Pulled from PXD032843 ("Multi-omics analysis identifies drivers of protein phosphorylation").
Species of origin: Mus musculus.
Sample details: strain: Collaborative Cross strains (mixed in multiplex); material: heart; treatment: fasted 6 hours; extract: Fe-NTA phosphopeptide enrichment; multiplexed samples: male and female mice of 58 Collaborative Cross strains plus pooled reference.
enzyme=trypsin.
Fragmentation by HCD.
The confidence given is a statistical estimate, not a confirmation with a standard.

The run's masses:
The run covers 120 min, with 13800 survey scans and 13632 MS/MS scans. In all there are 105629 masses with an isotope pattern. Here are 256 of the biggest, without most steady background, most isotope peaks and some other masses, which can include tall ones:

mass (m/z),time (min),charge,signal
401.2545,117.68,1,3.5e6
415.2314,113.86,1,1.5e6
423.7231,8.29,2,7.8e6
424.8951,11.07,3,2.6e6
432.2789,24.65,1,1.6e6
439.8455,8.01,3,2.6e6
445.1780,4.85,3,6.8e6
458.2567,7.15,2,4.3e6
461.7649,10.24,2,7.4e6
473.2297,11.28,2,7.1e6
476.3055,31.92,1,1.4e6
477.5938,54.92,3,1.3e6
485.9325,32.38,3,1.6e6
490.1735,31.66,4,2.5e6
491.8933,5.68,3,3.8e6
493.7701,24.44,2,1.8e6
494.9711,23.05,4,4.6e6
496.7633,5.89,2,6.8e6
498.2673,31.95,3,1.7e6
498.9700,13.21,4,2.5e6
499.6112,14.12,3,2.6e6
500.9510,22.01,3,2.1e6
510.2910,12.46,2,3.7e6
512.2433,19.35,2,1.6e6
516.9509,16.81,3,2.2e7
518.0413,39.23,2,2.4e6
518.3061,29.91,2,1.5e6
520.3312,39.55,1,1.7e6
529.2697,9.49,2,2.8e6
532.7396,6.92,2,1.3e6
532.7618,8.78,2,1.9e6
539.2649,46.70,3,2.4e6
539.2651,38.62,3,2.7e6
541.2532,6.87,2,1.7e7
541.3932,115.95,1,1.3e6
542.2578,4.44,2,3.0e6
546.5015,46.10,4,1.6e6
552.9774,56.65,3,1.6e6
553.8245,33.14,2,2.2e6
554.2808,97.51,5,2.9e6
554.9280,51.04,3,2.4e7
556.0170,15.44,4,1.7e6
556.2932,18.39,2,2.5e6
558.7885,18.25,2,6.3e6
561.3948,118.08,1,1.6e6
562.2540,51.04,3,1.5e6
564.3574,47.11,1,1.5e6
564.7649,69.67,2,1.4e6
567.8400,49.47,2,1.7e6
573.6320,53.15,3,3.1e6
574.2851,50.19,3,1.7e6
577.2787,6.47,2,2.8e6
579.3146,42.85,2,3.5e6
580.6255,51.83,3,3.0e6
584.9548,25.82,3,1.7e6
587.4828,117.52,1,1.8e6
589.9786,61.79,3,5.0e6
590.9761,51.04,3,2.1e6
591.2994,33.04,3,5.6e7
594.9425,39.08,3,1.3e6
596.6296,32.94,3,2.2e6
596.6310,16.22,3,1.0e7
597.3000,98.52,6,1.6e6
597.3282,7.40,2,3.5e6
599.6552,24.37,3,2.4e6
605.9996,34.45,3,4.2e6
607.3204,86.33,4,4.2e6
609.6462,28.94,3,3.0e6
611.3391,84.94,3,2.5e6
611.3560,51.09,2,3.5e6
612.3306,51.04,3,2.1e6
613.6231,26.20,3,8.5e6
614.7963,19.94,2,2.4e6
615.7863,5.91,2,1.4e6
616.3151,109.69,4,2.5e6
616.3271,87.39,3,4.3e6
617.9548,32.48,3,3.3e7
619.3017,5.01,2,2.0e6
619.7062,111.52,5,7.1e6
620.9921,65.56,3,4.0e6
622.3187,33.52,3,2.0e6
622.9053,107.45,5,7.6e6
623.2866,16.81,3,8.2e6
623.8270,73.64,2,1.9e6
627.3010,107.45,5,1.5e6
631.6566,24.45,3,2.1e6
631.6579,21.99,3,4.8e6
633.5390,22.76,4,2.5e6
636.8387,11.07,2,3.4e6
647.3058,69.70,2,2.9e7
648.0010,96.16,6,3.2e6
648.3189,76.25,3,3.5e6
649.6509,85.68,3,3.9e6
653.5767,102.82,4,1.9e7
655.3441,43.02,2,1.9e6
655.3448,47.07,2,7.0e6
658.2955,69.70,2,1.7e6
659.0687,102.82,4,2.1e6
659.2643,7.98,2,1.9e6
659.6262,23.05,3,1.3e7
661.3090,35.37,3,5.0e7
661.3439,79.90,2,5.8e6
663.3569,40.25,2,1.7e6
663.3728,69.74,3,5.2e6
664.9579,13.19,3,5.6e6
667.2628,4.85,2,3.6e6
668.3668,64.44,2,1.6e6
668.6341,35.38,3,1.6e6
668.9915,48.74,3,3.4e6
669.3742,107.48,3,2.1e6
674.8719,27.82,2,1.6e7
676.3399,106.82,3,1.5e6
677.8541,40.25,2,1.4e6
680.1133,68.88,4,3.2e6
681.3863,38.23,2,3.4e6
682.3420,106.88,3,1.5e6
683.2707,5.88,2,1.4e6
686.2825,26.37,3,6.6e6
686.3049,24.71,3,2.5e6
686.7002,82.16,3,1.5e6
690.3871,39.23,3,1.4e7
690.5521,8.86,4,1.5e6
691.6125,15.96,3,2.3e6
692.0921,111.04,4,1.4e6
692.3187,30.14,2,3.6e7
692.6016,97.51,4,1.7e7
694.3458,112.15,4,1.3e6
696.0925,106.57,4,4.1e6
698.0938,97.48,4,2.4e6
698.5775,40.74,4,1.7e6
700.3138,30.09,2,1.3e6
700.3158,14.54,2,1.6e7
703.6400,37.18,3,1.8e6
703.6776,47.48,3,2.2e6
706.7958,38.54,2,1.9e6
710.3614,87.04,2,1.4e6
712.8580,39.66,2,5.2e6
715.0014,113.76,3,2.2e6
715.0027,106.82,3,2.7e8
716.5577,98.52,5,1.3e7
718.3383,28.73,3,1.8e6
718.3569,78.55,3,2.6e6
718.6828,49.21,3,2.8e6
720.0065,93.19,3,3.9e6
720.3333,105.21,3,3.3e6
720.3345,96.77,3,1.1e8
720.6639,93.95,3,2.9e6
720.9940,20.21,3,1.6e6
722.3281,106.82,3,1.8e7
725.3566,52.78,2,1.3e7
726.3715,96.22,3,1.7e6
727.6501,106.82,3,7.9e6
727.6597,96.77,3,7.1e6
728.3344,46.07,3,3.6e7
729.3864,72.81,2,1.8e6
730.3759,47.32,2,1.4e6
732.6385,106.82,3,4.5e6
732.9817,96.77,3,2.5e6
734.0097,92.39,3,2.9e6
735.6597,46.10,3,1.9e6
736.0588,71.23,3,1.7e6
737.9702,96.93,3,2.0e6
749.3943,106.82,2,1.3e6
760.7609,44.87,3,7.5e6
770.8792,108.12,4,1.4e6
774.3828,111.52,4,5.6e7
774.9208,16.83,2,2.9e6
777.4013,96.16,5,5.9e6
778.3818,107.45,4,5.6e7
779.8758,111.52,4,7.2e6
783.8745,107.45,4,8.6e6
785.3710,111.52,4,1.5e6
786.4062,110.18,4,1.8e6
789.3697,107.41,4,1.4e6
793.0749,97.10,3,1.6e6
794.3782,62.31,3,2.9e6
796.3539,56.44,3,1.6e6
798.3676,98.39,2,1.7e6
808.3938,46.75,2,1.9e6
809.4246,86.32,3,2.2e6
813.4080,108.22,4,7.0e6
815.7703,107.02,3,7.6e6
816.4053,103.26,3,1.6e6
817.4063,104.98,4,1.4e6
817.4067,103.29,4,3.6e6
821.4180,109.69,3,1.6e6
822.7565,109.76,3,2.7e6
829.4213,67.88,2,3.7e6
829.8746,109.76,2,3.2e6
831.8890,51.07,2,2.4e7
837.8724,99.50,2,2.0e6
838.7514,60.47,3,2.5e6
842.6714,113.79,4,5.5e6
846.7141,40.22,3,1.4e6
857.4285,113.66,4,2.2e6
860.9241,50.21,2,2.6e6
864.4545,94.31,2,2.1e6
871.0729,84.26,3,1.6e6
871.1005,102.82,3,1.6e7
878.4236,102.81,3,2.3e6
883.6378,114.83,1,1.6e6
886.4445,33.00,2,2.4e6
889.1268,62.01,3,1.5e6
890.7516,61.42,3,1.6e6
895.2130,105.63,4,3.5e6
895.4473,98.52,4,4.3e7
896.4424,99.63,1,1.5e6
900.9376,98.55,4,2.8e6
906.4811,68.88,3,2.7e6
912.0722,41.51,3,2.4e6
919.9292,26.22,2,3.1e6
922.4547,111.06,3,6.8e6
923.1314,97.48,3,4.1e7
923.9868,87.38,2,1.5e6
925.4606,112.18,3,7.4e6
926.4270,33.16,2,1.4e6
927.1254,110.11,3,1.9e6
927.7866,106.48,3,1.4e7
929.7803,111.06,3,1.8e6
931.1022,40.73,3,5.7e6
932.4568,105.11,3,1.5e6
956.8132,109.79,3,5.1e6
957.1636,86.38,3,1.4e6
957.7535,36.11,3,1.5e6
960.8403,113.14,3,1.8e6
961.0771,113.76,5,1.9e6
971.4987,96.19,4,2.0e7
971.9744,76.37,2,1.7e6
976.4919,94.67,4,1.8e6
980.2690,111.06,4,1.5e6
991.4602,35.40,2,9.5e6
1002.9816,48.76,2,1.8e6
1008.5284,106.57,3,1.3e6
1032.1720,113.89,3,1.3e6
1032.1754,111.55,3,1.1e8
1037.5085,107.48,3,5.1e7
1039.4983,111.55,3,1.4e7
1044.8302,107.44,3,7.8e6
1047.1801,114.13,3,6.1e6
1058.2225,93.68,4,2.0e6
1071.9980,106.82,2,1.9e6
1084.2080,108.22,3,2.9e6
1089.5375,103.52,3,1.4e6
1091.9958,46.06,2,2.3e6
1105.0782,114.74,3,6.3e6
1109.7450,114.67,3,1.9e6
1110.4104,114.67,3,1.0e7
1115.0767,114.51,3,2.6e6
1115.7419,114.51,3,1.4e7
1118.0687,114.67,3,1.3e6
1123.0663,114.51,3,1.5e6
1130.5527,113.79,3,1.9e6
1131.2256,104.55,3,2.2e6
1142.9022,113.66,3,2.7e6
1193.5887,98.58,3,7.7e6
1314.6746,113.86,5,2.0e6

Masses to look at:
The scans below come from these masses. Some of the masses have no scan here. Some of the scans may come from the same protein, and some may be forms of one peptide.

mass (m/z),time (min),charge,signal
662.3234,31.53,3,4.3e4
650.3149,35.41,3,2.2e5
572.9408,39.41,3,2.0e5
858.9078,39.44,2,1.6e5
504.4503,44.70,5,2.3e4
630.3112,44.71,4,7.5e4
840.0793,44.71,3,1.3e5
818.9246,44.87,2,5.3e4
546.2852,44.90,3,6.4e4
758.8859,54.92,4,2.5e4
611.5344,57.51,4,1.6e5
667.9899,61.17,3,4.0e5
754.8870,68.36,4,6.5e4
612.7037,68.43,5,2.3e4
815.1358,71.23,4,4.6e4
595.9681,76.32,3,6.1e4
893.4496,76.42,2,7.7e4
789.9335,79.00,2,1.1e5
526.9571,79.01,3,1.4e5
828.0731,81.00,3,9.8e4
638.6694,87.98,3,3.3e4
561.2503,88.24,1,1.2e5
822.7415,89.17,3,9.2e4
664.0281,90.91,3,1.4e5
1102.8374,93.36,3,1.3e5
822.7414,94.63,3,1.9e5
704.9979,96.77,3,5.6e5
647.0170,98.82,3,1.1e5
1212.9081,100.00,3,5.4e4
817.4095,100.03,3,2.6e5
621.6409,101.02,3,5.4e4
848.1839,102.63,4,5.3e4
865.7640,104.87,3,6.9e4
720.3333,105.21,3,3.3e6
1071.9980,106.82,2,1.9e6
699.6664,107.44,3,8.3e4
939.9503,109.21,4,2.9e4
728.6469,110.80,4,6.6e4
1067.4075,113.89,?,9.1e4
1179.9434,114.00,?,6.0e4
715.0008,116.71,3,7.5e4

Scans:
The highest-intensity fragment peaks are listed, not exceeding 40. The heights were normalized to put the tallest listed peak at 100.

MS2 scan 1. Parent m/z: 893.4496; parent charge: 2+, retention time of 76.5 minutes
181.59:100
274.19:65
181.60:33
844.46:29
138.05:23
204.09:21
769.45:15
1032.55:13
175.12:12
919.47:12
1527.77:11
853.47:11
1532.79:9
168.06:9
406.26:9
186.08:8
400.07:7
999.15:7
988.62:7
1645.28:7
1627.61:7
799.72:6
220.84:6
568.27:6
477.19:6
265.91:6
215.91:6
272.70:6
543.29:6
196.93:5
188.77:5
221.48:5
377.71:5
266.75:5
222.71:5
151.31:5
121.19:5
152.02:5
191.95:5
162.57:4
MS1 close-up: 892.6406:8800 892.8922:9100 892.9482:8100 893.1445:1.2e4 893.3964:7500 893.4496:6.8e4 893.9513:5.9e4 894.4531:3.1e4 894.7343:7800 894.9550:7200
Fragment assignments:
* 175.12 = y1 +R
* 274.19 = y2 +V
* 543.29 = y5 +PGD
* 769.45 = y7 +II
* 406.26 = b1 +(+304.21)-T
* 919.47 = b6-H3PO4
* 1032.55 = b7-H3PO4
* 844.46 = p-H3PO4^2
Ranked matches:
  (+304.21)-TVS(+79.97)ETDIIPGDVR, 65%
  (+304.21)-TVSET(+79.97)DIIPGDVR, 35%
The doubt is over which residue is modified.

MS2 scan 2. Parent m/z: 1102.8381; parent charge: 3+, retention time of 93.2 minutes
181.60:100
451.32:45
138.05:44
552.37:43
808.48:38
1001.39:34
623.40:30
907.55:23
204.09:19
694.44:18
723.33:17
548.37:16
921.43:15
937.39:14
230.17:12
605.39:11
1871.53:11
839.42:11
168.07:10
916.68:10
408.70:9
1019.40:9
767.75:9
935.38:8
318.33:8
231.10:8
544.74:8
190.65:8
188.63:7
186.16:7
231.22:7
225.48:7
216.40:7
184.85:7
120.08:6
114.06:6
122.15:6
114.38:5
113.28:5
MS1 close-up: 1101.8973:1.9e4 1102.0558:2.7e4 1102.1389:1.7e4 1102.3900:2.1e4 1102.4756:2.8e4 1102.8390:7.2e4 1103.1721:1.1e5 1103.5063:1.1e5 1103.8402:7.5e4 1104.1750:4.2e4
Fragment assignments:
* 451.32 = y1 +K(+304.21)
* 552.37 = y2 +T
* 623.40 = y3 +A
* 694.44 = y4 +A
* 808.48 = y5 +N
* 907.55 = y6 +V
* 1019.40 = b6
* 605.39 = y3-H2O
* 723.33 = b4-H3PO4
* 921.43 = b6-H3PO4
* 1001.39 = b6-H2O
* 231.10 = internal TE
* 120.08 = F immonium
Ranked matches:
  (+304.21)-M(+15.99)SDS(+79.97)PTPC(+57.02)SGSSFEDTEALVNAATK(+304.21), 75%
  (+304.21)-M(+15.99)S(+79.97)DSPTPC(+57.02)SGSSFEDTEALVNAATK(+304.21), 10%
The doubt is over which residue is modified.

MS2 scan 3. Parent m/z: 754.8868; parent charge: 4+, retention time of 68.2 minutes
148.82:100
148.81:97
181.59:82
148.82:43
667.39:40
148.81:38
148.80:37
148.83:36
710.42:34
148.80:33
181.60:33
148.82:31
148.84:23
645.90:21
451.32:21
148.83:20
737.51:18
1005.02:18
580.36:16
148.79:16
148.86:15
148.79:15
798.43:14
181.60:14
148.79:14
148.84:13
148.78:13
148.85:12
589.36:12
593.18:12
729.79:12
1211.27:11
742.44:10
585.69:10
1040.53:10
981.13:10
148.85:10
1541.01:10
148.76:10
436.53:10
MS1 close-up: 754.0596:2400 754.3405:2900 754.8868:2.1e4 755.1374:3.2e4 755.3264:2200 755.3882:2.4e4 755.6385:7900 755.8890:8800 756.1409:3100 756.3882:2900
Fragment assignments:
* 451.32 = y1 +K(+304.21)
* 580.36 = y2 +E
* 667.39 = y3 +S
* 798.43 = y4 +M
* 737.51 = b1 +(+304.21)-K(+304.21)
* 589.36 = b6^2
* 645.90 = b7^2 +L
* 710.42 = b8^2 +E
Ranked matches:
  (+304.21)-K(+304.21)PGTGQLESSES(+79.97)TDLMSEK(+304.21), 30%
  (+304.21)-K(+304.21)PGTGQLESS(+79.97)ESTDLMSEK(+304.21), 25%
  (+304.21)-K(+304.21)PGTGQLES(+79.97)SESTDLMSEK(+304.21), 20%
  (+304.21)-K(+304.21)PGTGQLESSEST(+79.97)DLMSEK(+304.21), 15%
The doubt is over which residue is modified.

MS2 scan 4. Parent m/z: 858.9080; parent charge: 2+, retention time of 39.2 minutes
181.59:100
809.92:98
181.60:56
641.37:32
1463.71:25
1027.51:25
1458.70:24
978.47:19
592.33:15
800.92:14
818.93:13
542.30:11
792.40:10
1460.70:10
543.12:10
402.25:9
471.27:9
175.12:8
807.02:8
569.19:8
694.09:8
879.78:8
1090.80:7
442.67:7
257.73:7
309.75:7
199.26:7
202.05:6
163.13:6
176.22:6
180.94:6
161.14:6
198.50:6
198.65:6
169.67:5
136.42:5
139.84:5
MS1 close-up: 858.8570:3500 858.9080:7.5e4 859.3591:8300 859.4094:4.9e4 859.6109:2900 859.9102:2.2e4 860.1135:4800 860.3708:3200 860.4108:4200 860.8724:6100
Fragment assignments:
* 175.12 = y1 +R
* 402.25 = y3 +LN
* 592.33 = b3 +(+304.21)-ATD
* 792.40 = b5 +AE
* 978.47 = b7 +AD
* 471.27 = y4-H3PO4
* 542.30 = y5-H3PO4
* 641.37 = y6-H3PO4
* 1027.51 = y10-H3PO4
* 809.92 = p-H3PO4^2
Ranked matches:
  (+304.21)-ATDAEADVAS(+79.97)LNR, 99%

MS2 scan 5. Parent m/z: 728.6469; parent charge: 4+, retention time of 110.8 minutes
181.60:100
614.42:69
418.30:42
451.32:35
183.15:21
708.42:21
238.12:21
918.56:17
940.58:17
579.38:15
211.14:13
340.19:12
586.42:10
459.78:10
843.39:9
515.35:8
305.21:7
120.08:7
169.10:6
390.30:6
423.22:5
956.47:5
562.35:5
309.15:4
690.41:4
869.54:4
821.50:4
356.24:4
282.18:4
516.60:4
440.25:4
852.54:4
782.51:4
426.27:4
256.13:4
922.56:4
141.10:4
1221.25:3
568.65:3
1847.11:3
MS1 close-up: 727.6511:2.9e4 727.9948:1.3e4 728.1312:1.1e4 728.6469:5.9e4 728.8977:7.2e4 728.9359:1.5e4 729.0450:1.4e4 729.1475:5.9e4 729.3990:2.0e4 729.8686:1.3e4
Fragment assignments:
* 451.32 = y1 +K(+304.21)
* 579.38 = y2 +Q
* 708.42 = y3 +E
* 821.50 = y4 +I
* 918.56 = y5 +P
* 459.78 = y5^2
* 418.30 = b1 +(+304.21)-L
* 515.35 = b2 +P
* 614.42 = b3 +V
* 782.51 = b5 +PA
* 869.54 = b6 +S
* 940.58 = b7 +A
* 562.35 = y2-NH3
* 690.41 = y3-H2O
* 922.56 = b7-H2O
* 390.30 = a1
* 586.42 = a3
* 141.10 = internal PA-CO
* 169.10 = internal PA
* 183.15 = internal PL-CO
* 211.14 = internal PL
* 238.12 = internal PAS-H2O
* 256.13 = internal PAS
* 282.18 = internal APL
* 340.19 = internal PLE
* 120.08 = F immonium
* 305.21 = intact tag
Ranked matches:
  (+304.21)-LPVPASAPLETAS(+79.97)FDLPIEQK(+304.21), 65%
  (+304.21)-LPVPASAPLET(+79.97)ASFDLPIEQK(+304.21), 30%
The doubt is over which residue is modified.

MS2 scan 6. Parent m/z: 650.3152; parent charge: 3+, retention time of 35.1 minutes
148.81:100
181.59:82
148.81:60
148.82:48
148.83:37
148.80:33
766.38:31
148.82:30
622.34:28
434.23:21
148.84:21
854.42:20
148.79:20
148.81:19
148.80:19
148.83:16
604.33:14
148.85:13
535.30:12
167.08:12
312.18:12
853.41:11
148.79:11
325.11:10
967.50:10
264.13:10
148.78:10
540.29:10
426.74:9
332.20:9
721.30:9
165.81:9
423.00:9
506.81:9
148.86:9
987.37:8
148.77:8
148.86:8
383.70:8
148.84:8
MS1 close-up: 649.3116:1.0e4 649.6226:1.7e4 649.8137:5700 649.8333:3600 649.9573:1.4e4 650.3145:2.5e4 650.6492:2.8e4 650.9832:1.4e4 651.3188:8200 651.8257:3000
Fragment assignments:
* 312.18 = y2 +HR
* 540.29 = y4 +VE
* 766.38 = y6 +PE
* 383.70 = y6^2
* 853.41 = y7 +S
* 535.30 = b2 +(+304.21)-ET
* 622.34 = b3 +S
* 604.33 = b3-H2O
Ranked matches:
  (+304.21)-ETSPS(+79.97)PLSPEVEHR, 80%

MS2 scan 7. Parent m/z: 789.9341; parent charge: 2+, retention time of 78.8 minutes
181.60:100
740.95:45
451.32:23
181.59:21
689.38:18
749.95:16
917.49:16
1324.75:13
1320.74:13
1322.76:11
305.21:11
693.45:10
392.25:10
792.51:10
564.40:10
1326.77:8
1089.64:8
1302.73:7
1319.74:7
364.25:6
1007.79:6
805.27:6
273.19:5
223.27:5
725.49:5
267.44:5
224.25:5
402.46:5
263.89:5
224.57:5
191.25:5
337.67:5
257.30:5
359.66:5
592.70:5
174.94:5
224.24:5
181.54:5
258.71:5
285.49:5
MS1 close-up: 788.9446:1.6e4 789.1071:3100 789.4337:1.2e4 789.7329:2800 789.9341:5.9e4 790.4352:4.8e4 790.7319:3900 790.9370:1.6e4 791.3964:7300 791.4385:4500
Fragment assignments:
* 451.32 = y1 +K(+304.21)
* 564.40 = y2 +I
* 693.45 = y3 +E
* 792.51 = y4 +V
* 392.25 = b1 +(+304.21)-S
* 1089.64 = y7-H3PO4
* 689.38 = b4-H3PO4
* 917.49 = b6-H3PO4
* 364.25 = a1
* 740.95 = p-H3PO4^2
* 305.21 = intact tag
Ranked matches:
  (+304.21)-SLS(+79.97)DVEIK(+304.21), 99%

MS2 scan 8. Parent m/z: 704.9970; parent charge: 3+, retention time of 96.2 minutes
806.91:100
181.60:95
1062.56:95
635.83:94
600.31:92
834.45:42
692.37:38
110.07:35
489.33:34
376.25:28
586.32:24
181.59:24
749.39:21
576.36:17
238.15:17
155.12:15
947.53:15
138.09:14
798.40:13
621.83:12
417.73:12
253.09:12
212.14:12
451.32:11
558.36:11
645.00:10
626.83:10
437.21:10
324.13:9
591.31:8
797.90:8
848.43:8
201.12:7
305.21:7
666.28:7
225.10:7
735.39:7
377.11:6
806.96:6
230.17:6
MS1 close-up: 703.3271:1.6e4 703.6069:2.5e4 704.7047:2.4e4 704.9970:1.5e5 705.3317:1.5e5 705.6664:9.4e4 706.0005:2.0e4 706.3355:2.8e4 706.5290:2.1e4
Fragment assignments:
* 376.25 = b1 +(+304.21)-A
* 489.33 = b2 +I
* 576.36 = b3 +S
* 834.45 = b5 +EE
* 947.53 = b6 +L
* 1062.56 = b7 +D
* 600.31 = b8^2 +H
* 635.83 = b9^2 +A
* 692.37 = b10^2 +L
* 749.39 = b11^2 +N
* 806.91 = b12^2 +D
* 558.36 = b3-H2O
* 591.31 = b8-H2O^2
* 626.83 = b9-H2O^2
* 797.90 = b12-H2O^2
* 798.40 = b12-NH3^2
* 201.12 = internal IS
* 225.10 = internal DH-CO
* 253.09 = internal DH
* 324.13 = internal DHA
* 377.11 = internal NDM(+15.99)
* 437.21 = internal LDHA
* 110.07 = H immonium
* 305.21 = intact tag
Ranked matches:
  (+304.21)-AISEELDHALNDM(+15.99)TSM(+15.99), 99%

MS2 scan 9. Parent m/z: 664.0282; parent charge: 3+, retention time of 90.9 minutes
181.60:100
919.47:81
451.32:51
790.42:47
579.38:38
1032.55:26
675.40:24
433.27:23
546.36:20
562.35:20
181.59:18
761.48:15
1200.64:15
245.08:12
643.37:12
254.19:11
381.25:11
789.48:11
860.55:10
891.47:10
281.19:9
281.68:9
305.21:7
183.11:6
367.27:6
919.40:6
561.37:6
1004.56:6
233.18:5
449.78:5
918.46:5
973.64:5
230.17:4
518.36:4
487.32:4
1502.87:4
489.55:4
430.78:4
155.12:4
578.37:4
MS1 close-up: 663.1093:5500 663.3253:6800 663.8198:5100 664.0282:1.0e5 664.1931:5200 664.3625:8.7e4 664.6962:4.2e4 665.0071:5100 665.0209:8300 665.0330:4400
Fragment assignments:
* 451.32 = y1 +K(+304.21)
* 579.38 = y2 +Q
* 433.27 = b1 +(+304.21)-Q
* 546.36 = b2 +L
* 675.40 = b3 +E
* 790.42 = b4 +D
* 919.47 = b5 +E
* 1032.55 = b6 +L
* 561.37 = y2-H2O
* 562.35 = y2-NH3
* 281.68 = y2-NH3^2
* 761.48 = y4-H3PO4
* 381.25 = y4-H3PO4^2
* 860.55 = y5-H3PO4
* 430.78 = y5-H3PO4^2
* 973.64 = y6-H3PO4
* 487.32 = y6-H3PO4^2
* 518.36 = a2
* 891.47 = a5
* 1004.56 = a6
* 245.08 = internal ED
* 305.21 = intact tag
Ranked matches:
  (+304.21)-QLEDELVS(+79.97)LQK(+304.21), 99%

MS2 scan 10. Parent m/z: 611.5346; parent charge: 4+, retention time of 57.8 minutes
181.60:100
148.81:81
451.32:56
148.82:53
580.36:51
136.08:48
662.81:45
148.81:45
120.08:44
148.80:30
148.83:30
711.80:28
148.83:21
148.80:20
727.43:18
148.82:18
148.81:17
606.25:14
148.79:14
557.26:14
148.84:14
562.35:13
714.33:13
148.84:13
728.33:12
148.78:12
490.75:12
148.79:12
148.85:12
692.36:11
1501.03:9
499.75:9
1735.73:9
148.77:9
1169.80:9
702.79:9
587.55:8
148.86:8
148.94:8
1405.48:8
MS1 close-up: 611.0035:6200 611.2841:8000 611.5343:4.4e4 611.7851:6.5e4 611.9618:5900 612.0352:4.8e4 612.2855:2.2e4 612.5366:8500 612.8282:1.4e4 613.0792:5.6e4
Fragment assignments:
* 451.32 = y1 +K(+304.21)
* 580.36 = y2 +E
* 727.43 = y3 +F
* 606.25 = b7^2
* 711.80 = b10^2 +GPG
* 562.35 = y2-H2O
* 499.75 = b6-H3PO4^2
* 557.26 = b7-H3PO4^2
* 662.81 = b10-H3PO4^2
* 702.79 = b10-H2O^2
* 728.33 = b11-H3PO4^2
* 120.08 = F immonium
* 136.08 = Y immonium
Ranked matches:
  (+304.21)-RHS(+79.97)DTDDGPGMYFEK(+304.21), 55%
  (+304.21)-RHSDT(+79.97)DDGPGMYFEK(+304.21), 40%
The doubt is over which residue is modified.

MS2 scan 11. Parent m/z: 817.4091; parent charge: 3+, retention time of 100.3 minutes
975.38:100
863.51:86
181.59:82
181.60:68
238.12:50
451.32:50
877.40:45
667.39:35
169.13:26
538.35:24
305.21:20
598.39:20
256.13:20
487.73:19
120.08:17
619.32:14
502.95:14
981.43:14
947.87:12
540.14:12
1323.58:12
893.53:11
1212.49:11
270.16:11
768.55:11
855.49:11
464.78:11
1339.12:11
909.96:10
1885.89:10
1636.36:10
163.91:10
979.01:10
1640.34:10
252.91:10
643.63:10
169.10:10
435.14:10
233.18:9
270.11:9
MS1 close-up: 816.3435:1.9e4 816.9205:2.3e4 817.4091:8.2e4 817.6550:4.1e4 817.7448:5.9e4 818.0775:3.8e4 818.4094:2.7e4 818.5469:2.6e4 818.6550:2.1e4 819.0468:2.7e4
Fragment assignments:
* 451.32 = y1 +K(+304.21)
* 538.35 = y2 +S
* 667.39 = y3 +E
* 863.51 = y5 +PV
* 975.38 = b5
* 619.32 = b3-H3PO4
* 877.40 = b5-H3PO4
* 1212.49 = b8-H2O
* 238.12 = internal PAS-H2O
* 256.13 = internal PAS
* 540.14 = internal NS(+79.97)EE
* 305.21 = intact tag
Ranked matches:
  (+304.21)-MNS(+79.97)EEPASMILPVESK(+304.21), 90%

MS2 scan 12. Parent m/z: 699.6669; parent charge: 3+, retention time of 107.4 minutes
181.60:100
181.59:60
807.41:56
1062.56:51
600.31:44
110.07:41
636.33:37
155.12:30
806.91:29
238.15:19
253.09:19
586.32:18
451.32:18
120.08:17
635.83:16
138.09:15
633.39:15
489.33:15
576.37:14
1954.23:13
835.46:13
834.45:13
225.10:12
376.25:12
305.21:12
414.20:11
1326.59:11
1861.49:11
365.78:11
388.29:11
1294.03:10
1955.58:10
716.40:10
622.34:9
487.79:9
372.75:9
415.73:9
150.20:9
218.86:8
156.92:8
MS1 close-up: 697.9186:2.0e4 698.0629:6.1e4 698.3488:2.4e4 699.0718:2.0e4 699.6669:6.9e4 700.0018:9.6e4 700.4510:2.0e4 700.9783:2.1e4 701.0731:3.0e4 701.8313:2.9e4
Relative to scan 8, this peptide measures about 15.99 Da lighter. Recurring here: scan 8's b1, b2, b3, b5, b7, b8^2, b9^2 and b12^2.
Fragment assignments:
* 376.25 = b1 +(+304.21)-A
* 489.33 = b2 +I
* 576.37 = b3 +S
* 834.45 = b5 +EE
* 1062.56 = b7 +LD
* 600.31 = b8^2 +H
* 635.83 = b9^2 +A
* 806.91 = b12^2 +LND
* 414.20 = internal ALND
* 110.07 = H immonium
* 305.21 = intact tag
* 835.46 = b5+i
Ranked matches:
  (+304.21)-AISEELDHALNDM(+15.99)TSM, 70%
  (+304.21)-AISEELDHALNDMTSM(+15.99), 20%
The doubt is over which residue is modified.

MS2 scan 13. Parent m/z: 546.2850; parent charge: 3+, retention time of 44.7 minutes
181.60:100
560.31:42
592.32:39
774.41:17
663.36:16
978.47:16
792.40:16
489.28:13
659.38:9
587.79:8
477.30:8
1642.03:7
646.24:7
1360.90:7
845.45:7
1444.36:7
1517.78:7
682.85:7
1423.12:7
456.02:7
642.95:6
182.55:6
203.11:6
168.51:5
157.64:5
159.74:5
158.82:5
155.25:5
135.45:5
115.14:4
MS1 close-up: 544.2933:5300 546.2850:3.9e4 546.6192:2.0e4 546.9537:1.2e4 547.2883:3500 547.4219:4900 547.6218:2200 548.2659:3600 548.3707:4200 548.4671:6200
Against scan 4, the neutral mass is about 79.97 Da lighter. Recurring here: that scan's b3, b5 and b7.
Fragment assignments:
* 489.28 = y4
* 560.31 = y5 +A
* 659.38 = y6 +V
* 774.41 = y7 +D
* 845.45 = y8 +A
* 477.30 = b2 +(+304.21)-AT
* 592.32 = b3 +D
* 663.36 = b4 +A
* 792.40 = b5 +E
* 978.47 = b7 +AD
Ranked matches:
  (+304.21)-ATDAEADVASLNR, 99%

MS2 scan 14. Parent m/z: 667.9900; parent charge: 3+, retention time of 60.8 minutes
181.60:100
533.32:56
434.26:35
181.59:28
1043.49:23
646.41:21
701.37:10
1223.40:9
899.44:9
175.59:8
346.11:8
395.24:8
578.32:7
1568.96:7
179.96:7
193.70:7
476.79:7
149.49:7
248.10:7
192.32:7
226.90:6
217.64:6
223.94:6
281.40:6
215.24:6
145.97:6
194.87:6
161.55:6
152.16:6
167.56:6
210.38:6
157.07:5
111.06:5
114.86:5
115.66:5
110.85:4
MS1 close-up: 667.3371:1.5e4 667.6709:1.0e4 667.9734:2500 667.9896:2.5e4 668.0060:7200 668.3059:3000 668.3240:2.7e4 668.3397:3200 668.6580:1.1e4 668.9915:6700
Fragment assignments:
* 701.37 = y5
* 434.26 = b1 +(+304.21)-E
* 533.32 = b2 +V
* 646.41 = b3 +L
* 899.44 = y7-H3PO4
* 1043.49 = y9-H3PO4
Ranked matches:
  (+304.21)-EVLSQGSES(+79.97)FEHIR, 65%
  (+304.21)-EVLSQGS(+79.97)ESFEHIR, 25%
The doubt is over which residue is modified.

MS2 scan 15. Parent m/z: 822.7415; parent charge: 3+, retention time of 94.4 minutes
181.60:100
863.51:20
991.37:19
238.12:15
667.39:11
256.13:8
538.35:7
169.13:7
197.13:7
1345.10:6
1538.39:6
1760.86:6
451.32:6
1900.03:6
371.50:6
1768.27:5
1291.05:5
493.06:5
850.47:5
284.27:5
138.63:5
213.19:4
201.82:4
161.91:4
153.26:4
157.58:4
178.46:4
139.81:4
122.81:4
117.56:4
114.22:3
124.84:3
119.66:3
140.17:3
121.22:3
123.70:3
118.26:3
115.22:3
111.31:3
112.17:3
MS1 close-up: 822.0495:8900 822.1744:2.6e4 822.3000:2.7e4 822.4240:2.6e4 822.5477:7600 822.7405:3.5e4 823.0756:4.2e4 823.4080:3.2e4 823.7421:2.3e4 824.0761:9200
Relative to scan 11, the neutral mass is about 16.00 Da heavier. The peaks in common include that scan's y1, y2, y3 and y5. Shifted by that mass: scan 11's b5 to 991.37.
Fragment assignments:
* 451.32 = y1 +K(+304.21)
* 538.35 = y2 +S
* 667.39 = y3 +E
* 863.51 = y5 +PV
* 991.37 = b5
Ranked matches:
  (+304.21)-M(+15.99)NS(+79.97)EEPASMILPVESK(+304.21), 85%

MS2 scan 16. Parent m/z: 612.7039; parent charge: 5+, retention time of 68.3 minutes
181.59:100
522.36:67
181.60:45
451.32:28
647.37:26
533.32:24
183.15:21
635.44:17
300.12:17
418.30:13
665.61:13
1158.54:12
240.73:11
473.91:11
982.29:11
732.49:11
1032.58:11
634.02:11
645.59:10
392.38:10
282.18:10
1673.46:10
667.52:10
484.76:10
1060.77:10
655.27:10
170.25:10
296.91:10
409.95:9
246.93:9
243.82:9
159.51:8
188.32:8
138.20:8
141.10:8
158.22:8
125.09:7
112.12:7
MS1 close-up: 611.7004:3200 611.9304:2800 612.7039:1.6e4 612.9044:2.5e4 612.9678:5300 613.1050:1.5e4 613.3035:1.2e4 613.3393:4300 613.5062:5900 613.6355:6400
Fragment assignments:
* 451.32 = y1 +K(+304.21)
* 522.36 = y2 +A
* 635.44 = y3 +I
* 732.49 = y4 +P
* 418.30 = b1 +(+304.21)-L
* 533.32 = b2 +D
* 647.37 = b3 +N
* 282.18 = internal PIA
* 300.12 = internal PSD
Ranked matches:
  (+304.21)-LDNT(+79.97)PAS(+79.97)PPRSPTEPSDTPIAK(+304.21), 20%
  (+304.21)-LDNT(+79.97)PASPPRS(+79.97)PTEPSDTPIAK(+304.21), 20%
  (+304.21)-LDNTPAS(+79.97)PPRS(+79.97)PTEPSDTPIAK(+304.21), 15%
  (+304.21)-LDNT(+79.97)PASPPRSPTEPSDT(+79.97)PIAK(+304.21), 5%
The doubt is over which residue is modified.

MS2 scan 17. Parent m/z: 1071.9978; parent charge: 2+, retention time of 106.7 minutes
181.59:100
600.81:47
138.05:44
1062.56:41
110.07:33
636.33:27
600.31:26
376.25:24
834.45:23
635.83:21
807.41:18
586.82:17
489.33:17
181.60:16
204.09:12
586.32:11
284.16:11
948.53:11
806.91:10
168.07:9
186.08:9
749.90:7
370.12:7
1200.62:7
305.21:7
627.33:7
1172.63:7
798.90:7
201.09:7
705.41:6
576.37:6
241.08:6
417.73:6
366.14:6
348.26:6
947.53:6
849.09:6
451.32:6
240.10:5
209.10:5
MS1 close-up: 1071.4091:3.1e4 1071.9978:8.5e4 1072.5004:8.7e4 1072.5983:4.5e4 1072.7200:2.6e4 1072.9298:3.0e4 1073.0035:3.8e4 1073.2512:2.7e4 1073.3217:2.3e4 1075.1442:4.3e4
Fragment assignments:
* 376.25 = b1 +(+304.21)-A
* 489.33 = b2 +I
* 576.37 = b3 +S
* 705.41 = b4 +E
* 834.45 = b5 +E
* 947.53 = b6 +L
* 1062.56 = b7 +D
* 600.31 = b8^2 +H
* 635.83 = b9^2 +A
* 806.91 = b12^2 +LND
* 348.26 = a1
* 110.07 = H immonium
* 305.21 = intact tag
* 636.33 = b9^2+i
* 807.41 = b12^2+i
Ranked matches:
  (+304.21)-AISEELDHALNDMTS(+79.97)I, 65%
  (+304.21)-AISEELDHALNDMT(+79.97)SI, 35%
The doubt is over which residue is modified.

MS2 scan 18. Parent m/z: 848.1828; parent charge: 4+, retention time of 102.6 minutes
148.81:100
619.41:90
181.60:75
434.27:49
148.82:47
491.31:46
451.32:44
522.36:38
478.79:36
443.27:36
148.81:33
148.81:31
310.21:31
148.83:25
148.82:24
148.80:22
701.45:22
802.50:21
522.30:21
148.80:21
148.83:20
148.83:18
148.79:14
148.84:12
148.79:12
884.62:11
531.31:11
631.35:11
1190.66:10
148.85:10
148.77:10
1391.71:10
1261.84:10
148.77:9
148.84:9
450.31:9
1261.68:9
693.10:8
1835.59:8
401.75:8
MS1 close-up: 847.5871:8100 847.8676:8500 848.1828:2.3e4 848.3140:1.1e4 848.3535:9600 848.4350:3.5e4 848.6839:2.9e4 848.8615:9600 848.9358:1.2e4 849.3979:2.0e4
Fragment assignments:
* 451.32 = y1 +K(+304.21)
* 522.36 = y2 +A
* 619.41 = y3 +P
* 310.21 = y3^2
* 491.31 = b2 +(+304.21)-SV
* 701.45 = b4 +PL
* 802.50 = b5 +T
* 1190.66 = b9
* 1261.68 = b10 +A
Ranked matches:
  (+304.21)-SVPLTTASEAVEVTLS(+79.97)DSGGQEDLPAK(+304.21), 30%
  (+304.21)-SVPLTTASEAVEVTLSDS(+79.97)GGQEDLPAK(+304.21), 30%
  (+304.21)-SVPLTTASEAVEVT(+79.97)LSDSGGQEDLPAK(+304.21), 20%
  (+304.21)-SVPLTT(+79.97)ASEAVEVTLSDSGGQEDLPAK(+304.21), 10%
The doubt is over which residue is modified.

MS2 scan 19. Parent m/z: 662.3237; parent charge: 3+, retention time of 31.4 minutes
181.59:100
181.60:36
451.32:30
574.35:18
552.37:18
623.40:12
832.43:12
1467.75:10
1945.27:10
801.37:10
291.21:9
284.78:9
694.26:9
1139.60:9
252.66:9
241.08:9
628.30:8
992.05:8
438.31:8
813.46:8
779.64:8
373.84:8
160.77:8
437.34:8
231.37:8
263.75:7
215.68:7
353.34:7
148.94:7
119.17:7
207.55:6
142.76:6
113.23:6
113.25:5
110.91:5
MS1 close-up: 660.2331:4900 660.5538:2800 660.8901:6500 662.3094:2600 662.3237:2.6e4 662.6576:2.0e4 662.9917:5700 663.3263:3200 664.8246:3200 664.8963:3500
Fragment assignments:
* 451.32 = y1 +K(+304.21)
* 552.37 = y2 +T
* 623.40 = y3 +A
* 801.37 = b4
* 574.35 = b3-H3PO4
* 832.43 = b5-H3PO4
Ranked matches:
  (+304.21)-S(+79.97)TVEESSEEATK(+304.21), 50%
  (+304.21)-ST(+79.97)VEESSEEATK(+304.21), 45%
The doubt is over which residue is modified.

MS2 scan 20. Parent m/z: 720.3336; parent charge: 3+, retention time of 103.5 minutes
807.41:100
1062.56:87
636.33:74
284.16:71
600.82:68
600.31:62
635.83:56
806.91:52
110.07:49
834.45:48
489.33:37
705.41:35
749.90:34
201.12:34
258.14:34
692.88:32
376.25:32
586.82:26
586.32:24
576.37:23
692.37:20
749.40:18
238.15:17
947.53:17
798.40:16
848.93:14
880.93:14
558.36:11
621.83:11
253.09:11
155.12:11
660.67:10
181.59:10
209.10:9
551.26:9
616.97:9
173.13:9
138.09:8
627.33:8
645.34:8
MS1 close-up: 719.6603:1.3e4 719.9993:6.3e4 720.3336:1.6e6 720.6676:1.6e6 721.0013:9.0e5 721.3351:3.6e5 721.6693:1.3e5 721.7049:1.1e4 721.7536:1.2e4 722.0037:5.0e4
Fragment assignments:
* 376.25 = b1 +(+304.21)-A
* 489.33 = b2 +I
* 576.37 = b3 +S
* 705.41 = b4 +E
* 834.45 = b5 +E
* 947.53 = b6 +L
* 1062.56 = b7 +D
* 600.31 = b8^2 +H
* 635.83 = b9^2 +A
* 692.37 = b10^2 +L
* 749.40 = b11^2 +N
* 806.91 = b12^2 +D
* 201.12 = y2-H3PO4
* 558.36 = b3-H2O
* 798.40 = b12-NH3^2
* 209.10 = internal HA
* 253.09 = internal DH
* 110.07 = H immonium
* 600.82 = b8^2+i
* 636.33 = b9^2+i
* 692.88 = b10^2+i
* 807.41 = b12^2+i
Ranked matches:
  (+304.21)-AISEELDHALNDM(+15.99)TS(+79.97)I, 85%
  (+304.21)-AISEELDHALNDM(+15.99)T(+79.97)SI, 15%
The doubt is over which residue is modified.

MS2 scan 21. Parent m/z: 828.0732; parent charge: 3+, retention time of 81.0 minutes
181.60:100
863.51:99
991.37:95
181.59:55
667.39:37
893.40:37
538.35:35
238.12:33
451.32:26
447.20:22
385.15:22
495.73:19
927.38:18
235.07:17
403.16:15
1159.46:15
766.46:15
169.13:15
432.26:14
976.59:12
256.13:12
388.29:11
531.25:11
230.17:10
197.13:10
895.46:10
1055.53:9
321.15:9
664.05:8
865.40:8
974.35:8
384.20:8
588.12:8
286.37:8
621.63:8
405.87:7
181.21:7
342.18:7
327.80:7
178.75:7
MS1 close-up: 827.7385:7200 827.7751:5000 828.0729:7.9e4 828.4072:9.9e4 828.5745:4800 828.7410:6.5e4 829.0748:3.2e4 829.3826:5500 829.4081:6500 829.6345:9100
Against scan 15, the neutral mass is about 16.00 Da heavier. Shared peaks include scan 15's b5, y1, y2, y3 and y5.
Fragment assignments:
* 451.32 = y1 +K(+304.21)
* 538.35 = y2 +S
* 667.39 = y3 +E
* 766.46 = y4 +V
* 863.51 = y5 +P
* 432.26 = y5^2
* 976.59 = y6 +L
* 991.37 = b5
* 1159.46 = b7 +PA
* 893.40 = b5-H3PO4
* 927.38 = b5-CH4SO
* 974.35 = b5-NH3
* 169.13 = internal PV-CO
* 197.13 = internal PV
* 235.07 = internal SM(+15.99)
* 238.12 = internal PAS-H2O
* 256.13 = internal PAS
* 403.16 = internal PASM(+15.99)
Ranked matches:
  (+304.21)-M(+15.99)NS(+79.97)EEPASM(+15.99)ILPVESK(+304.21), 99%

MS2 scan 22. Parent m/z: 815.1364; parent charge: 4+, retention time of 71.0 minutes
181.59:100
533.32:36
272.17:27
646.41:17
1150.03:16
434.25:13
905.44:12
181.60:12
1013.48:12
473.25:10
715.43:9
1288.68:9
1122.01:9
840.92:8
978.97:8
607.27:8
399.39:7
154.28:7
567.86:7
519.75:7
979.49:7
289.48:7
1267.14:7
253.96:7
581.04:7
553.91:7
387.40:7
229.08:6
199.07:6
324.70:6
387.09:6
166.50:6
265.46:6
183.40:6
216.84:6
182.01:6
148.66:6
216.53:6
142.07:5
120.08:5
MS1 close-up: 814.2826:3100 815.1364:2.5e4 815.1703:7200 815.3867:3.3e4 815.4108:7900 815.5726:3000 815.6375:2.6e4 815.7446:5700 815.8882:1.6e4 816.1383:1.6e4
Fragment assignments:
* 272.17 = y2 +PR
* 840.92 = y14^2
* 905.44 = y15^2 +E
* 978.97 = y16^2 +F
* 434.25 = b1 +(+304.21)-E
* 533.32 = b2 +V
* 646.41 = b3 +L
* 1013.48 = y17-H3PO4^2
* 1150.03 = y20-H3PO4^2
* 715.43 = b4-H2O
* 120.08 = F immonium
Ranked matches:
  (+304.21)-EVLSQGSES(+79.97)FEHIREQELTSEGEPR, 60%
  (+304.21)-EVLSQGS(+79.97)ESFEHIREQELTSEGEPR, 20%
  (+304.21)-EVLS(+79.97)QGSESFEHIREQELTSEGEPR, 5%
The doubt is over which residue is modified.

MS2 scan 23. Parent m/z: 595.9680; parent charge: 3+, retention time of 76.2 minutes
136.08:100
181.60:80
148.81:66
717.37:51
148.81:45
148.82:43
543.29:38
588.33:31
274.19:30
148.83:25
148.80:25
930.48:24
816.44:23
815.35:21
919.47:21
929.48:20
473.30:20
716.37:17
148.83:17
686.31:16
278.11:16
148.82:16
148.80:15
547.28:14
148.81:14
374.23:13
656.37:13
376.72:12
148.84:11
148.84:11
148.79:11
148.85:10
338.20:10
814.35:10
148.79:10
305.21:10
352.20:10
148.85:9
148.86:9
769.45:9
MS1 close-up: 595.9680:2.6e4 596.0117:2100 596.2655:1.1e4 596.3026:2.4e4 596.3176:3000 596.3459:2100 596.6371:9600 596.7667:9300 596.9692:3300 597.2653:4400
Fragment assignments:
* 274.19 = y2 +VR
* 543.29 = y5 +PGD
* 656.37 = y6 +I
* 769.45 = y7 +I
* 376.72 = y7-NH3^2
* 919.47 = b6-H3PO4
* 305.21 = intact tag
Ranked matches:
  (+304.21)-TVS(+79.97)ETDIIPGDVR, 65%
  (+304.21)-T(+79.97)VSETDIIPGDVR, 15%
  (+304.21)-TVSET(+79.97)DIIPGDVR, 5%
The doubt is over which residue is modified.

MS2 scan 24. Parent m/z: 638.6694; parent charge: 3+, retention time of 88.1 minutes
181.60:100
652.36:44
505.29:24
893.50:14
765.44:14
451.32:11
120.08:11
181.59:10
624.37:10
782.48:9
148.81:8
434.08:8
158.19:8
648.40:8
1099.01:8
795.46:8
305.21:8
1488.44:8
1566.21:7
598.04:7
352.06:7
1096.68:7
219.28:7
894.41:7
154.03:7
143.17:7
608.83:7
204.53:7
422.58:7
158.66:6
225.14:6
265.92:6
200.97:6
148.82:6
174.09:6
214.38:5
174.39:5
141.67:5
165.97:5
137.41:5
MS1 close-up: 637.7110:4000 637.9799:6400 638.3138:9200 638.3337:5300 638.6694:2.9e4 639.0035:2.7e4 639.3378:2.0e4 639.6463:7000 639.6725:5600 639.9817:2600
Fragment assignments:
* 451.32 = y1 +K(+304.21)
* 505.29 = b2 +(+304.21)-EA
* 652.36 = b3 +F
* 765.44 = b4 +L
* 893.50 = b5 +Q
* 648.40 = y3-H3PO4
* 795.46 = y4-H3PO4
* 624.37 = a3
* 120.08 = F immonium
* 305.21 = intact tag
Ranked matches:
  (+304.21)-EAFLQQFS(+79.97)QK(+304.21), 99%

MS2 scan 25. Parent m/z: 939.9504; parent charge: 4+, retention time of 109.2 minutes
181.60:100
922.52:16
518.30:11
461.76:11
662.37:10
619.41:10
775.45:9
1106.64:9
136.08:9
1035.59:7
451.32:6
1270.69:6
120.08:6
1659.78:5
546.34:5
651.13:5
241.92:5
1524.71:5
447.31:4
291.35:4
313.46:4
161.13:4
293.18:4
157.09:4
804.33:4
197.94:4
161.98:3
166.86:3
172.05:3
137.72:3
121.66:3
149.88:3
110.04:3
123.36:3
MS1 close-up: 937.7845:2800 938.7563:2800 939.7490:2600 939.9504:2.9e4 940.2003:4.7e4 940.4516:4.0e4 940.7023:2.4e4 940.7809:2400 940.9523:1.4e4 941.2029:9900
Fragment assignments:
* 451.32 = y1 +K(+304.21)
* 619.41 = y3 +PA
* 662.37 = b3 +(+304.21)-ELD
* 775.45 = b4 +L
* 922.52 = b5 +F
* 1035.59 = b6 +L
* 1106.64 = b7 +A
* 120.08 = F immonium
* 136.08 = Y immonium
Ranked matches:
  (+304.21)-ELDLFLAYYVQEQDSGQSGS(+79.97)PSHSDPAK(+304.21), 30%
  (+304.21)-ELDLFLAYYVQEQDSGQSGSPSHS(+79.97)DPAK(+304.21), 15%
  (+304.21)-ELDLFLAYYVQEQDS(+79.97)GQSGSPSHSDPAK(+304.21), 10%
  (+304.21)-ELDLFLAYYVQEQDSGQSGSPS(+79.97)HSDPAK(+304.21), 10%
The doubt is over which residue is modified.

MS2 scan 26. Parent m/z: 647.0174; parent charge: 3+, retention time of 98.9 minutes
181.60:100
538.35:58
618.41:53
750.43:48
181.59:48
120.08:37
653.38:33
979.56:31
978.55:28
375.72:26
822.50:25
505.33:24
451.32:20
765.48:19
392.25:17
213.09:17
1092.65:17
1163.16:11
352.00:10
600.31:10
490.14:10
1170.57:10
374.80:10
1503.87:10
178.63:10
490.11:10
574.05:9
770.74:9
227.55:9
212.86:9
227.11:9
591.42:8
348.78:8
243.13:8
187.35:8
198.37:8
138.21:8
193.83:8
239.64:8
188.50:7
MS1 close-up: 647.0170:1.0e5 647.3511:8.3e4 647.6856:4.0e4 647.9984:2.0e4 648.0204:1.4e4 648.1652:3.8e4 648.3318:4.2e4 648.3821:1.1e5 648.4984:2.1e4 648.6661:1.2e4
Fragment assignments:
* 451.32 = y1 +K(+304.21)
* 538.35 = y2 +S
* 653.38 = y3 +D
* 750.43 = y4 +P
* 375.72 = y4^2
* 392.25 = b1 +(+304.21)-S
* 505.33 = b2 +L
* 618.41 = b3 +L
* 765.48 = b4 +F
* 822.50 = b5 +G
* 978.55 = b7-H3PO4
* 213.09 = internal PD
* 120.08 = F immonium
* 979.56 = b7-H3PO4+i
Ranked matches:
  (+304.21)-SLLFGS(+79.97)SIPDSK(+304.21), 55%
  (+304.21)-SLLFGSS(+79.97)IPDSK(+304.21), 40%
The doubt is over which residue is modified.

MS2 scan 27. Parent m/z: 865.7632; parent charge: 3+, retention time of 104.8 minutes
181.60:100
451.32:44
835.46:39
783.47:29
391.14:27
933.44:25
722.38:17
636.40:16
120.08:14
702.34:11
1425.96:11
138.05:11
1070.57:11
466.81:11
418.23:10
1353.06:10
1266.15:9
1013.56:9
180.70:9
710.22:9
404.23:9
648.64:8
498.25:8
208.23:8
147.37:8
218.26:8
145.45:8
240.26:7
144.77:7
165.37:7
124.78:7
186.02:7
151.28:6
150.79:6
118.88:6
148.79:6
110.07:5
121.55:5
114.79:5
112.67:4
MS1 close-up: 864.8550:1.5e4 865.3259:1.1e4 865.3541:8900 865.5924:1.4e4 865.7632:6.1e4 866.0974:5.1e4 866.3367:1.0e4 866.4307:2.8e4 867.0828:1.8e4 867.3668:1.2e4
Fragment assignments:
* 451.32 = y1 +K(+304.21)
* 636.40 = y3 +GQ
* 783.47 = y4 +F
* 1013.56 = y6 +TE
* 1070.57 = y7 +G
* 933.44 = b5
* 722.38 = b4-H3PO4
* 835.46 = b5-H3PO4
* 120.08 = F immonium
Ranked matches:
  (+304.21)-YAS(+79.97)NIC(+57.02)FTALGTEFGQK(+304.21), 90%

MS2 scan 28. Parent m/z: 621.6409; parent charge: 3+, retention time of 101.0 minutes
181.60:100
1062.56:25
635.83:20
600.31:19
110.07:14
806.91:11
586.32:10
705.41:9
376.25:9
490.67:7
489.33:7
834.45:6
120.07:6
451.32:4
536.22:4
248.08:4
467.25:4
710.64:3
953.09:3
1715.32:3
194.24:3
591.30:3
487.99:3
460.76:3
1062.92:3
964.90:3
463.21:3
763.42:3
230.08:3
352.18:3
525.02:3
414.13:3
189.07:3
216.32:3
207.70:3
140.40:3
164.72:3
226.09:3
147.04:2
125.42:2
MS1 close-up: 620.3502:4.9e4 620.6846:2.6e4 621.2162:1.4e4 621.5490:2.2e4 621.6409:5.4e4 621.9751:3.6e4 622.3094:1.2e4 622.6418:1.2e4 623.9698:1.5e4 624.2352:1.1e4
Against scan 8, this peptide measures about 250.07 Da lighter. Recurring here: scan 8's b1, b2, b5, b7, b8^2, b9^2 and b12^2.
Fragment assignments:
* 120.07 = y1 +T
* 376.25 = b1 +(+304.21)-A
* 489.33 = b2 +I
* 705.41 = b4 +SE
* 834.45 = b5 +E
* 1062.56 = b7 +LD
* 600.31 = b8^2 +H
* 635.83 = b9^2 +A
* 806.91 = b12^2 +LND
* 591.30 = b8-H2O^2
* 110.07 = H immonium
Ranked matches:
  (+304.21)-AISEELDHALNDMT, 99%

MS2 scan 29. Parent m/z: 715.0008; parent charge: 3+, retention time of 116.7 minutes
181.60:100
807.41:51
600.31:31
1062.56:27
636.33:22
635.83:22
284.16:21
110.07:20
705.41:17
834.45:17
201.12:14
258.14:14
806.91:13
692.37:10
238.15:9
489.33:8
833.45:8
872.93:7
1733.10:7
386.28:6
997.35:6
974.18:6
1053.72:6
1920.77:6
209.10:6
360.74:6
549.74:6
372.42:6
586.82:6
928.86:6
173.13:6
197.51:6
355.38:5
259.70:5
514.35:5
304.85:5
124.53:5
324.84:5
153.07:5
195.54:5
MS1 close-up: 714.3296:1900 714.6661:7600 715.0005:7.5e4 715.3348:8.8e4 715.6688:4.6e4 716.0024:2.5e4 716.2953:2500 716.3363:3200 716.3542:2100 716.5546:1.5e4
Relative to scan 20, the neutral mass is about 16.00 Da lighter. Recurring here: that scan's b2, b4, b5, b7, b8^2, b9^2, b10^2 and b12^2.
Fragment assignments:
* 489.33 = b2 +(+304.21)-AI
* 705.41 = b4 +SE
* 834.45 = b5 +E
* 1062.56 = b7 +LD
* 600.31 = b8^2 +H
* 635.83 = b9^2 +A
* 692.37 = b10^2 +L
* 806.91 = b12^2 +ND
* 201.12 = y2-H3PO4
* 110.07 = H immonium
* 636.33 = b9^2+i
Ranked matches:
  (+304.21)-AISEELDHALNDMTS(+79.97)I, 90%
  (+304.21)-AISEELDHALNDMT(+79.97)SI, 10%
The doubt is over which residue is modified.

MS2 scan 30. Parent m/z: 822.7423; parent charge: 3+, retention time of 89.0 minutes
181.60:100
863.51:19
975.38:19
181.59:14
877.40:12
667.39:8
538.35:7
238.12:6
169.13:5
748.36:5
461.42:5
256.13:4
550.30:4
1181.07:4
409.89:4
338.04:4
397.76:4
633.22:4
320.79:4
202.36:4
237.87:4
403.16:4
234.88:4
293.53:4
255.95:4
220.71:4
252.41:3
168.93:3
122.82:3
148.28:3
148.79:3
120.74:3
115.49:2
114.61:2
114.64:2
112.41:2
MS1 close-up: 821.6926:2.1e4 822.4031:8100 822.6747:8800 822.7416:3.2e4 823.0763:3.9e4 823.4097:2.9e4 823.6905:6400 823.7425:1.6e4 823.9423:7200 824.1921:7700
The same precursor as scan 15, but 5 min earlier. A modification may sit on another residue here, which would move the fragments between the two sites. Shared peaks include scan 15's y2, y3 and y5.
Fragment assignments:
* 538.35 = y2 +SK(+304.21)
* 667.39 = y3 +E
* 863.51 = y5 +PV
* 550.30 = b2 +(+304.21)-MN
* 975.38 = b5 +S(+79.97)EE
* 748.36 = b4-H3PO4
* 877.40 = b5-H3PO4
* 238.12 = internal PAS-H2O
* 256.13 = internal PAS
* 403.16 = internal PASM(+15.99)
Ranked matches:
  (+304.21)-MNS(+79.97)EEPASM(+15.99)ILPVESK(+304.21), 90%

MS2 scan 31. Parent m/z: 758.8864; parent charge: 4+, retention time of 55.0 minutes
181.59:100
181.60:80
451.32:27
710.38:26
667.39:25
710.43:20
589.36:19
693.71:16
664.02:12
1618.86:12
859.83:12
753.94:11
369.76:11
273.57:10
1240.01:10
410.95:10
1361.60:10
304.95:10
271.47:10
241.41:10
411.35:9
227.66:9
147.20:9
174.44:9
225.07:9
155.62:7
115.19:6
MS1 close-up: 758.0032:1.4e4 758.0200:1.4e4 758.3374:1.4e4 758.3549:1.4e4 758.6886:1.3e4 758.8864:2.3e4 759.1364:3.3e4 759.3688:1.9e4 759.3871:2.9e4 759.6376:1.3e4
Fragment assignments:
* 451.32 = y1 +K(+304.21)
* 667.39 = y3 +SE
* 589.36 = b6^2
* 710.43 = b8^2 +LE
* 753.94 = b9^2 +S
Ranked matches:
  (+304.21)-K(+304.21)PGTGQLESSES(+79.97)TDLM(+15.99)SEK(+304.21), 40%
  (+304.21)-K(+304.21)PGTGQLESS(+79.97)ESTDLM(+15.99)SEK(+304.21), 20%
  (+304.21)-K(+304.21)PGTGQLESSEST(+79.97)DLM(+15.99)SEK(+304.21), 20%
The doubt is over which residue is modified.

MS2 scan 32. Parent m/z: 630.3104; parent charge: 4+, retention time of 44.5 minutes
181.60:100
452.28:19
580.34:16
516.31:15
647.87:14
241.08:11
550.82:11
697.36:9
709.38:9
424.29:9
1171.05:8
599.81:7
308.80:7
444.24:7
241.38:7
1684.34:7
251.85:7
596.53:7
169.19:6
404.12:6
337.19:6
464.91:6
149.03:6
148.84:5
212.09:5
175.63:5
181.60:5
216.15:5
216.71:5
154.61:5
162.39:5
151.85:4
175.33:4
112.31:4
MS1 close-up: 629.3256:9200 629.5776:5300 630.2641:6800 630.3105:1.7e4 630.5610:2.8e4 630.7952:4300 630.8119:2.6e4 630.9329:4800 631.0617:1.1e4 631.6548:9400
Fragment assignments:
* 516.31 = y6^2
* 599.81 = y7^2 +S(+79.97)
* 464.91 = y9^3 +PP
* 452.28 = b1 +(+304.21)-F
* 580.34 = b2 +Q
* 709.38 = b3 +E
* 550.82 = y7-H3PO4^2
* 647.87 = y9-H3PO4^2
* 424.29 = a1
Ranked matches:
  (+304.21)-FQEQEC(+57.02)PPS(+79.97)PEPTRK(+304.21), 90%

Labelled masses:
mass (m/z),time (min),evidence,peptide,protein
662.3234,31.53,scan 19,(+304.21)-S(+79.97)TVEESSEEATK(+304.21) (site uncertain),Cmya5
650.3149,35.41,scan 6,(+304.21)-ETSPS(+79.97)PLSPEVEHR (uncertain),"Cmya5, if the peptide is right"
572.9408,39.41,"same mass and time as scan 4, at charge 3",(+304.21)-ATDAEADVAS(+79.97)LNR,Tpm1 (or a close relative)
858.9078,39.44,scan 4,(+304.21)-ATDAEADVAS(+79.97)LNR,Tpm1 (or a close relative)
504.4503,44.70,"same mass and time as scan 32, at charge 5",(+304.21)-FQEQEC(+57.02)PPS(+79.97)PEPTRK(+304.21),Rras2
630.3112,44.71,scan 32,(+304.21)-FQEQEC(+57.02)PPS(+79.97)PEPTRK(+304.21),Rras2
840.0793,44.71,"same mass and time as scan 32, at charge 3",(+304.21)-FQEQEC(+57.02)PPS(+79.97)PEPTRK(+304.21),Rras2
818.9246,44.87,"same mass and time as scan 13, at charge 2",(+304.21)-ATDAEADVASLNR,Tpm1 (or a close relative)
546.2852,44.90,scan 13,(+304.21)-ATDAEADVASLNR,Tpm1 (or a close relative)
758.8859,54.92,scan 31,(+304.21)-K(+304.21)PGTGQLESSES(+79.97)TDLM(+15.99)SEK(+304.21) (site uncertain),Cmya5
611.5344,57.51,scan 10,(+304.21)-RHS(+79.97)DTDDGPGMYFEK(+304.21) (site uncertain),Cmya5
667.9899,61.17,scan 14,(+304.21)-EVLSQGSES(+79.97)FEHIR (site uncertain),Cmya5
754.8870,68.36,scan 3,(+304.21)-K(+304.21)PGTGQLESSES(+79.97)TDLMSEK(+304.21) (site uncertain),Cmya5
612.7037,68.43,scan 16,(+304.21)-LDNT(+79.97)PAS(+79.97)PPRSPTEPSDTPIAK(+304.21) (only a guess),"Tacc2, if the peptide is right"
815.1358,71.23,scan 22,(+304.21)-EVLSQGSES(+79.97)FEHIREQELTSEGEPR (site uncertain),Cmya5
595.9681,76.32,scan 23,(+304.21)-TVS(+79.97)ETDIIPGDVR (site uncertain),Xirp2
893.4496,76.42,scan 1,(+304.21)-TVS(+79.97)ETDIIPGDVR (site uncertain),Xirp2
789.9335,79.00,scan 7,(+304.21)-SLS(+79.97)DVEIK(+304.21),Xirp2
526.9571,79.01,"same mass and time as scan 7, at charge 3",(+304.21)-SLS(+79.97)DVEIK(+304.21),Xirp2
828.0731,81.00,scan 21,(+304.21)-M(+15.99)NS(+79.97)EEPASM(+15.99)ILPVESK(+304.21),Cmya5
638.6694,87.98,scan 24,(+304.21)-EAFLQQFS(+79.97)QK(+304.21),Xirp2
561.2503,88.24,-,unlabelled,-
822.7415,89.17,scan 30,(+304.21)-MNS(+79.97)EEPASM(+15.99)ILPVESK(+304.21),Cmya5
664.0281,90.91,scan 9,(+304.21)-QLEDELVS(+79.97)LQK(+304.21),Tpm1
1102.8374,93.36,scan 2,(+304.21)-M(+15.99)SDS(+79.97)PTPC(+57.02)SGSSFEDTEALVNAATK(+304.21) (site uncertain),Tacc2
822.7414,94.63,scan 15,(+304.21)-M(+15.99)NS(+79.97)EEPASMILPVESK(+304.21),Cmya5
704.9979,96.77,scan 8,(+304.21)-AISEELDHALNDM(+15.99)TSM(+15.99),a variant or close relative of Tpm1
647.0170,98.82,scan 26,(+304.21)-SLLFGS(+79.97)SIPDSK(+304.21) (site uncertain),Cmya5
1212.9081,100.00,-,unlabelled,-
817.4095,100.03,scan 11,(+304.21)-MNS(+79.97)EEPASMILPVESK(+304.21),Cmya5
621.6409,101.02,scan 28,(+304.21)-AISEELDHALNDMT,Tpm1
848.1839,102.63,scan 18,(+304.21)-SVPLTTASEAVEVTLS(+79.97)DSGGQEDLPAK(+304.21) (site uncertain),Tacc2
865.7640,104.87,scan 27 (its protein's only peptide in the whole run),(+304.21)-YAS(+79.97)NIC(+57.02)FTALGTEFGQK(+304.21),Sacs (rests on one peptide)
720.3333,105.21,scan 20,(+304.21)-AISEELDHALNDM(+15.99)TS(+79.97)I (site uncertain),Tpm1
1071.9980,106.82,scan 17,(+304.21)-AISEELDHALNDMTS(+79.97)I (site uncertain),Tpm1
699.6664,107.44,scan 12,(+304.21)-AISEELDHALNDM(+15.99)TSM (site uncertain),a variant or close relative of Tpm1
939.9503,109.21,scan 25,(+304.21)-ELDLFLAYYVQEQDSGQSGS(+79.97)PSHSDPAK(+304.21) (only a guess),"Nfib, if the peptide is right"
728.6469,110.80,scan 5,(+304.21)-LPVPASAPLETAS(+79.97)FDLPIEQK(+304.21) (site uncertain),Cmya5
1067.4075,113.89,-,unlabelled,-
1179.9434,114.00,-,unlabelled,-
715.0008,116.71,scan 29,(+304.21)-AISEELDHALNDMTS(+79.97)I (site uncertain),Tpm1

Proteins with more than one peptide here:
- Scans 1, 7, 23 and 24: 3 peptides of Xin actin-binding repeat-containing protein 2 (Xirp2, Q4U4S6). These scans cover residues 1574-1586, 2132-2141 and 2190-2197 of its 3784 residues.
- Scans 2 and 18: 2 peptides of Transforming, acidic coiled-coil containing protein 2 (Tacc2, E9Q8T1). These scans cover residues 2129-2155 and 2497-2521 of its 2879 residues. Scan 16 may belong here too.
- Scans 3, 5, 10, 11, 14, 15, 19, 21, 22, 26, 30 and 31: 8 peptides of Cardiomyopathy-associated protein 5 (Cmya5, Q70KF4). These scans cover residues 1743-1763, 1849-1867, 1981-1992, 2190-2205, 2751-2762, 2903-2917 and 3122-3146 of its 3739 residues. Scan 6 may belong here too.
- Scans 4, 8, 9, 12, 13, 17, 20, 28 and 29: 5 peptides of Tropomyosin alpha-1 chain (Tpm1, P58771) or of its close relatives.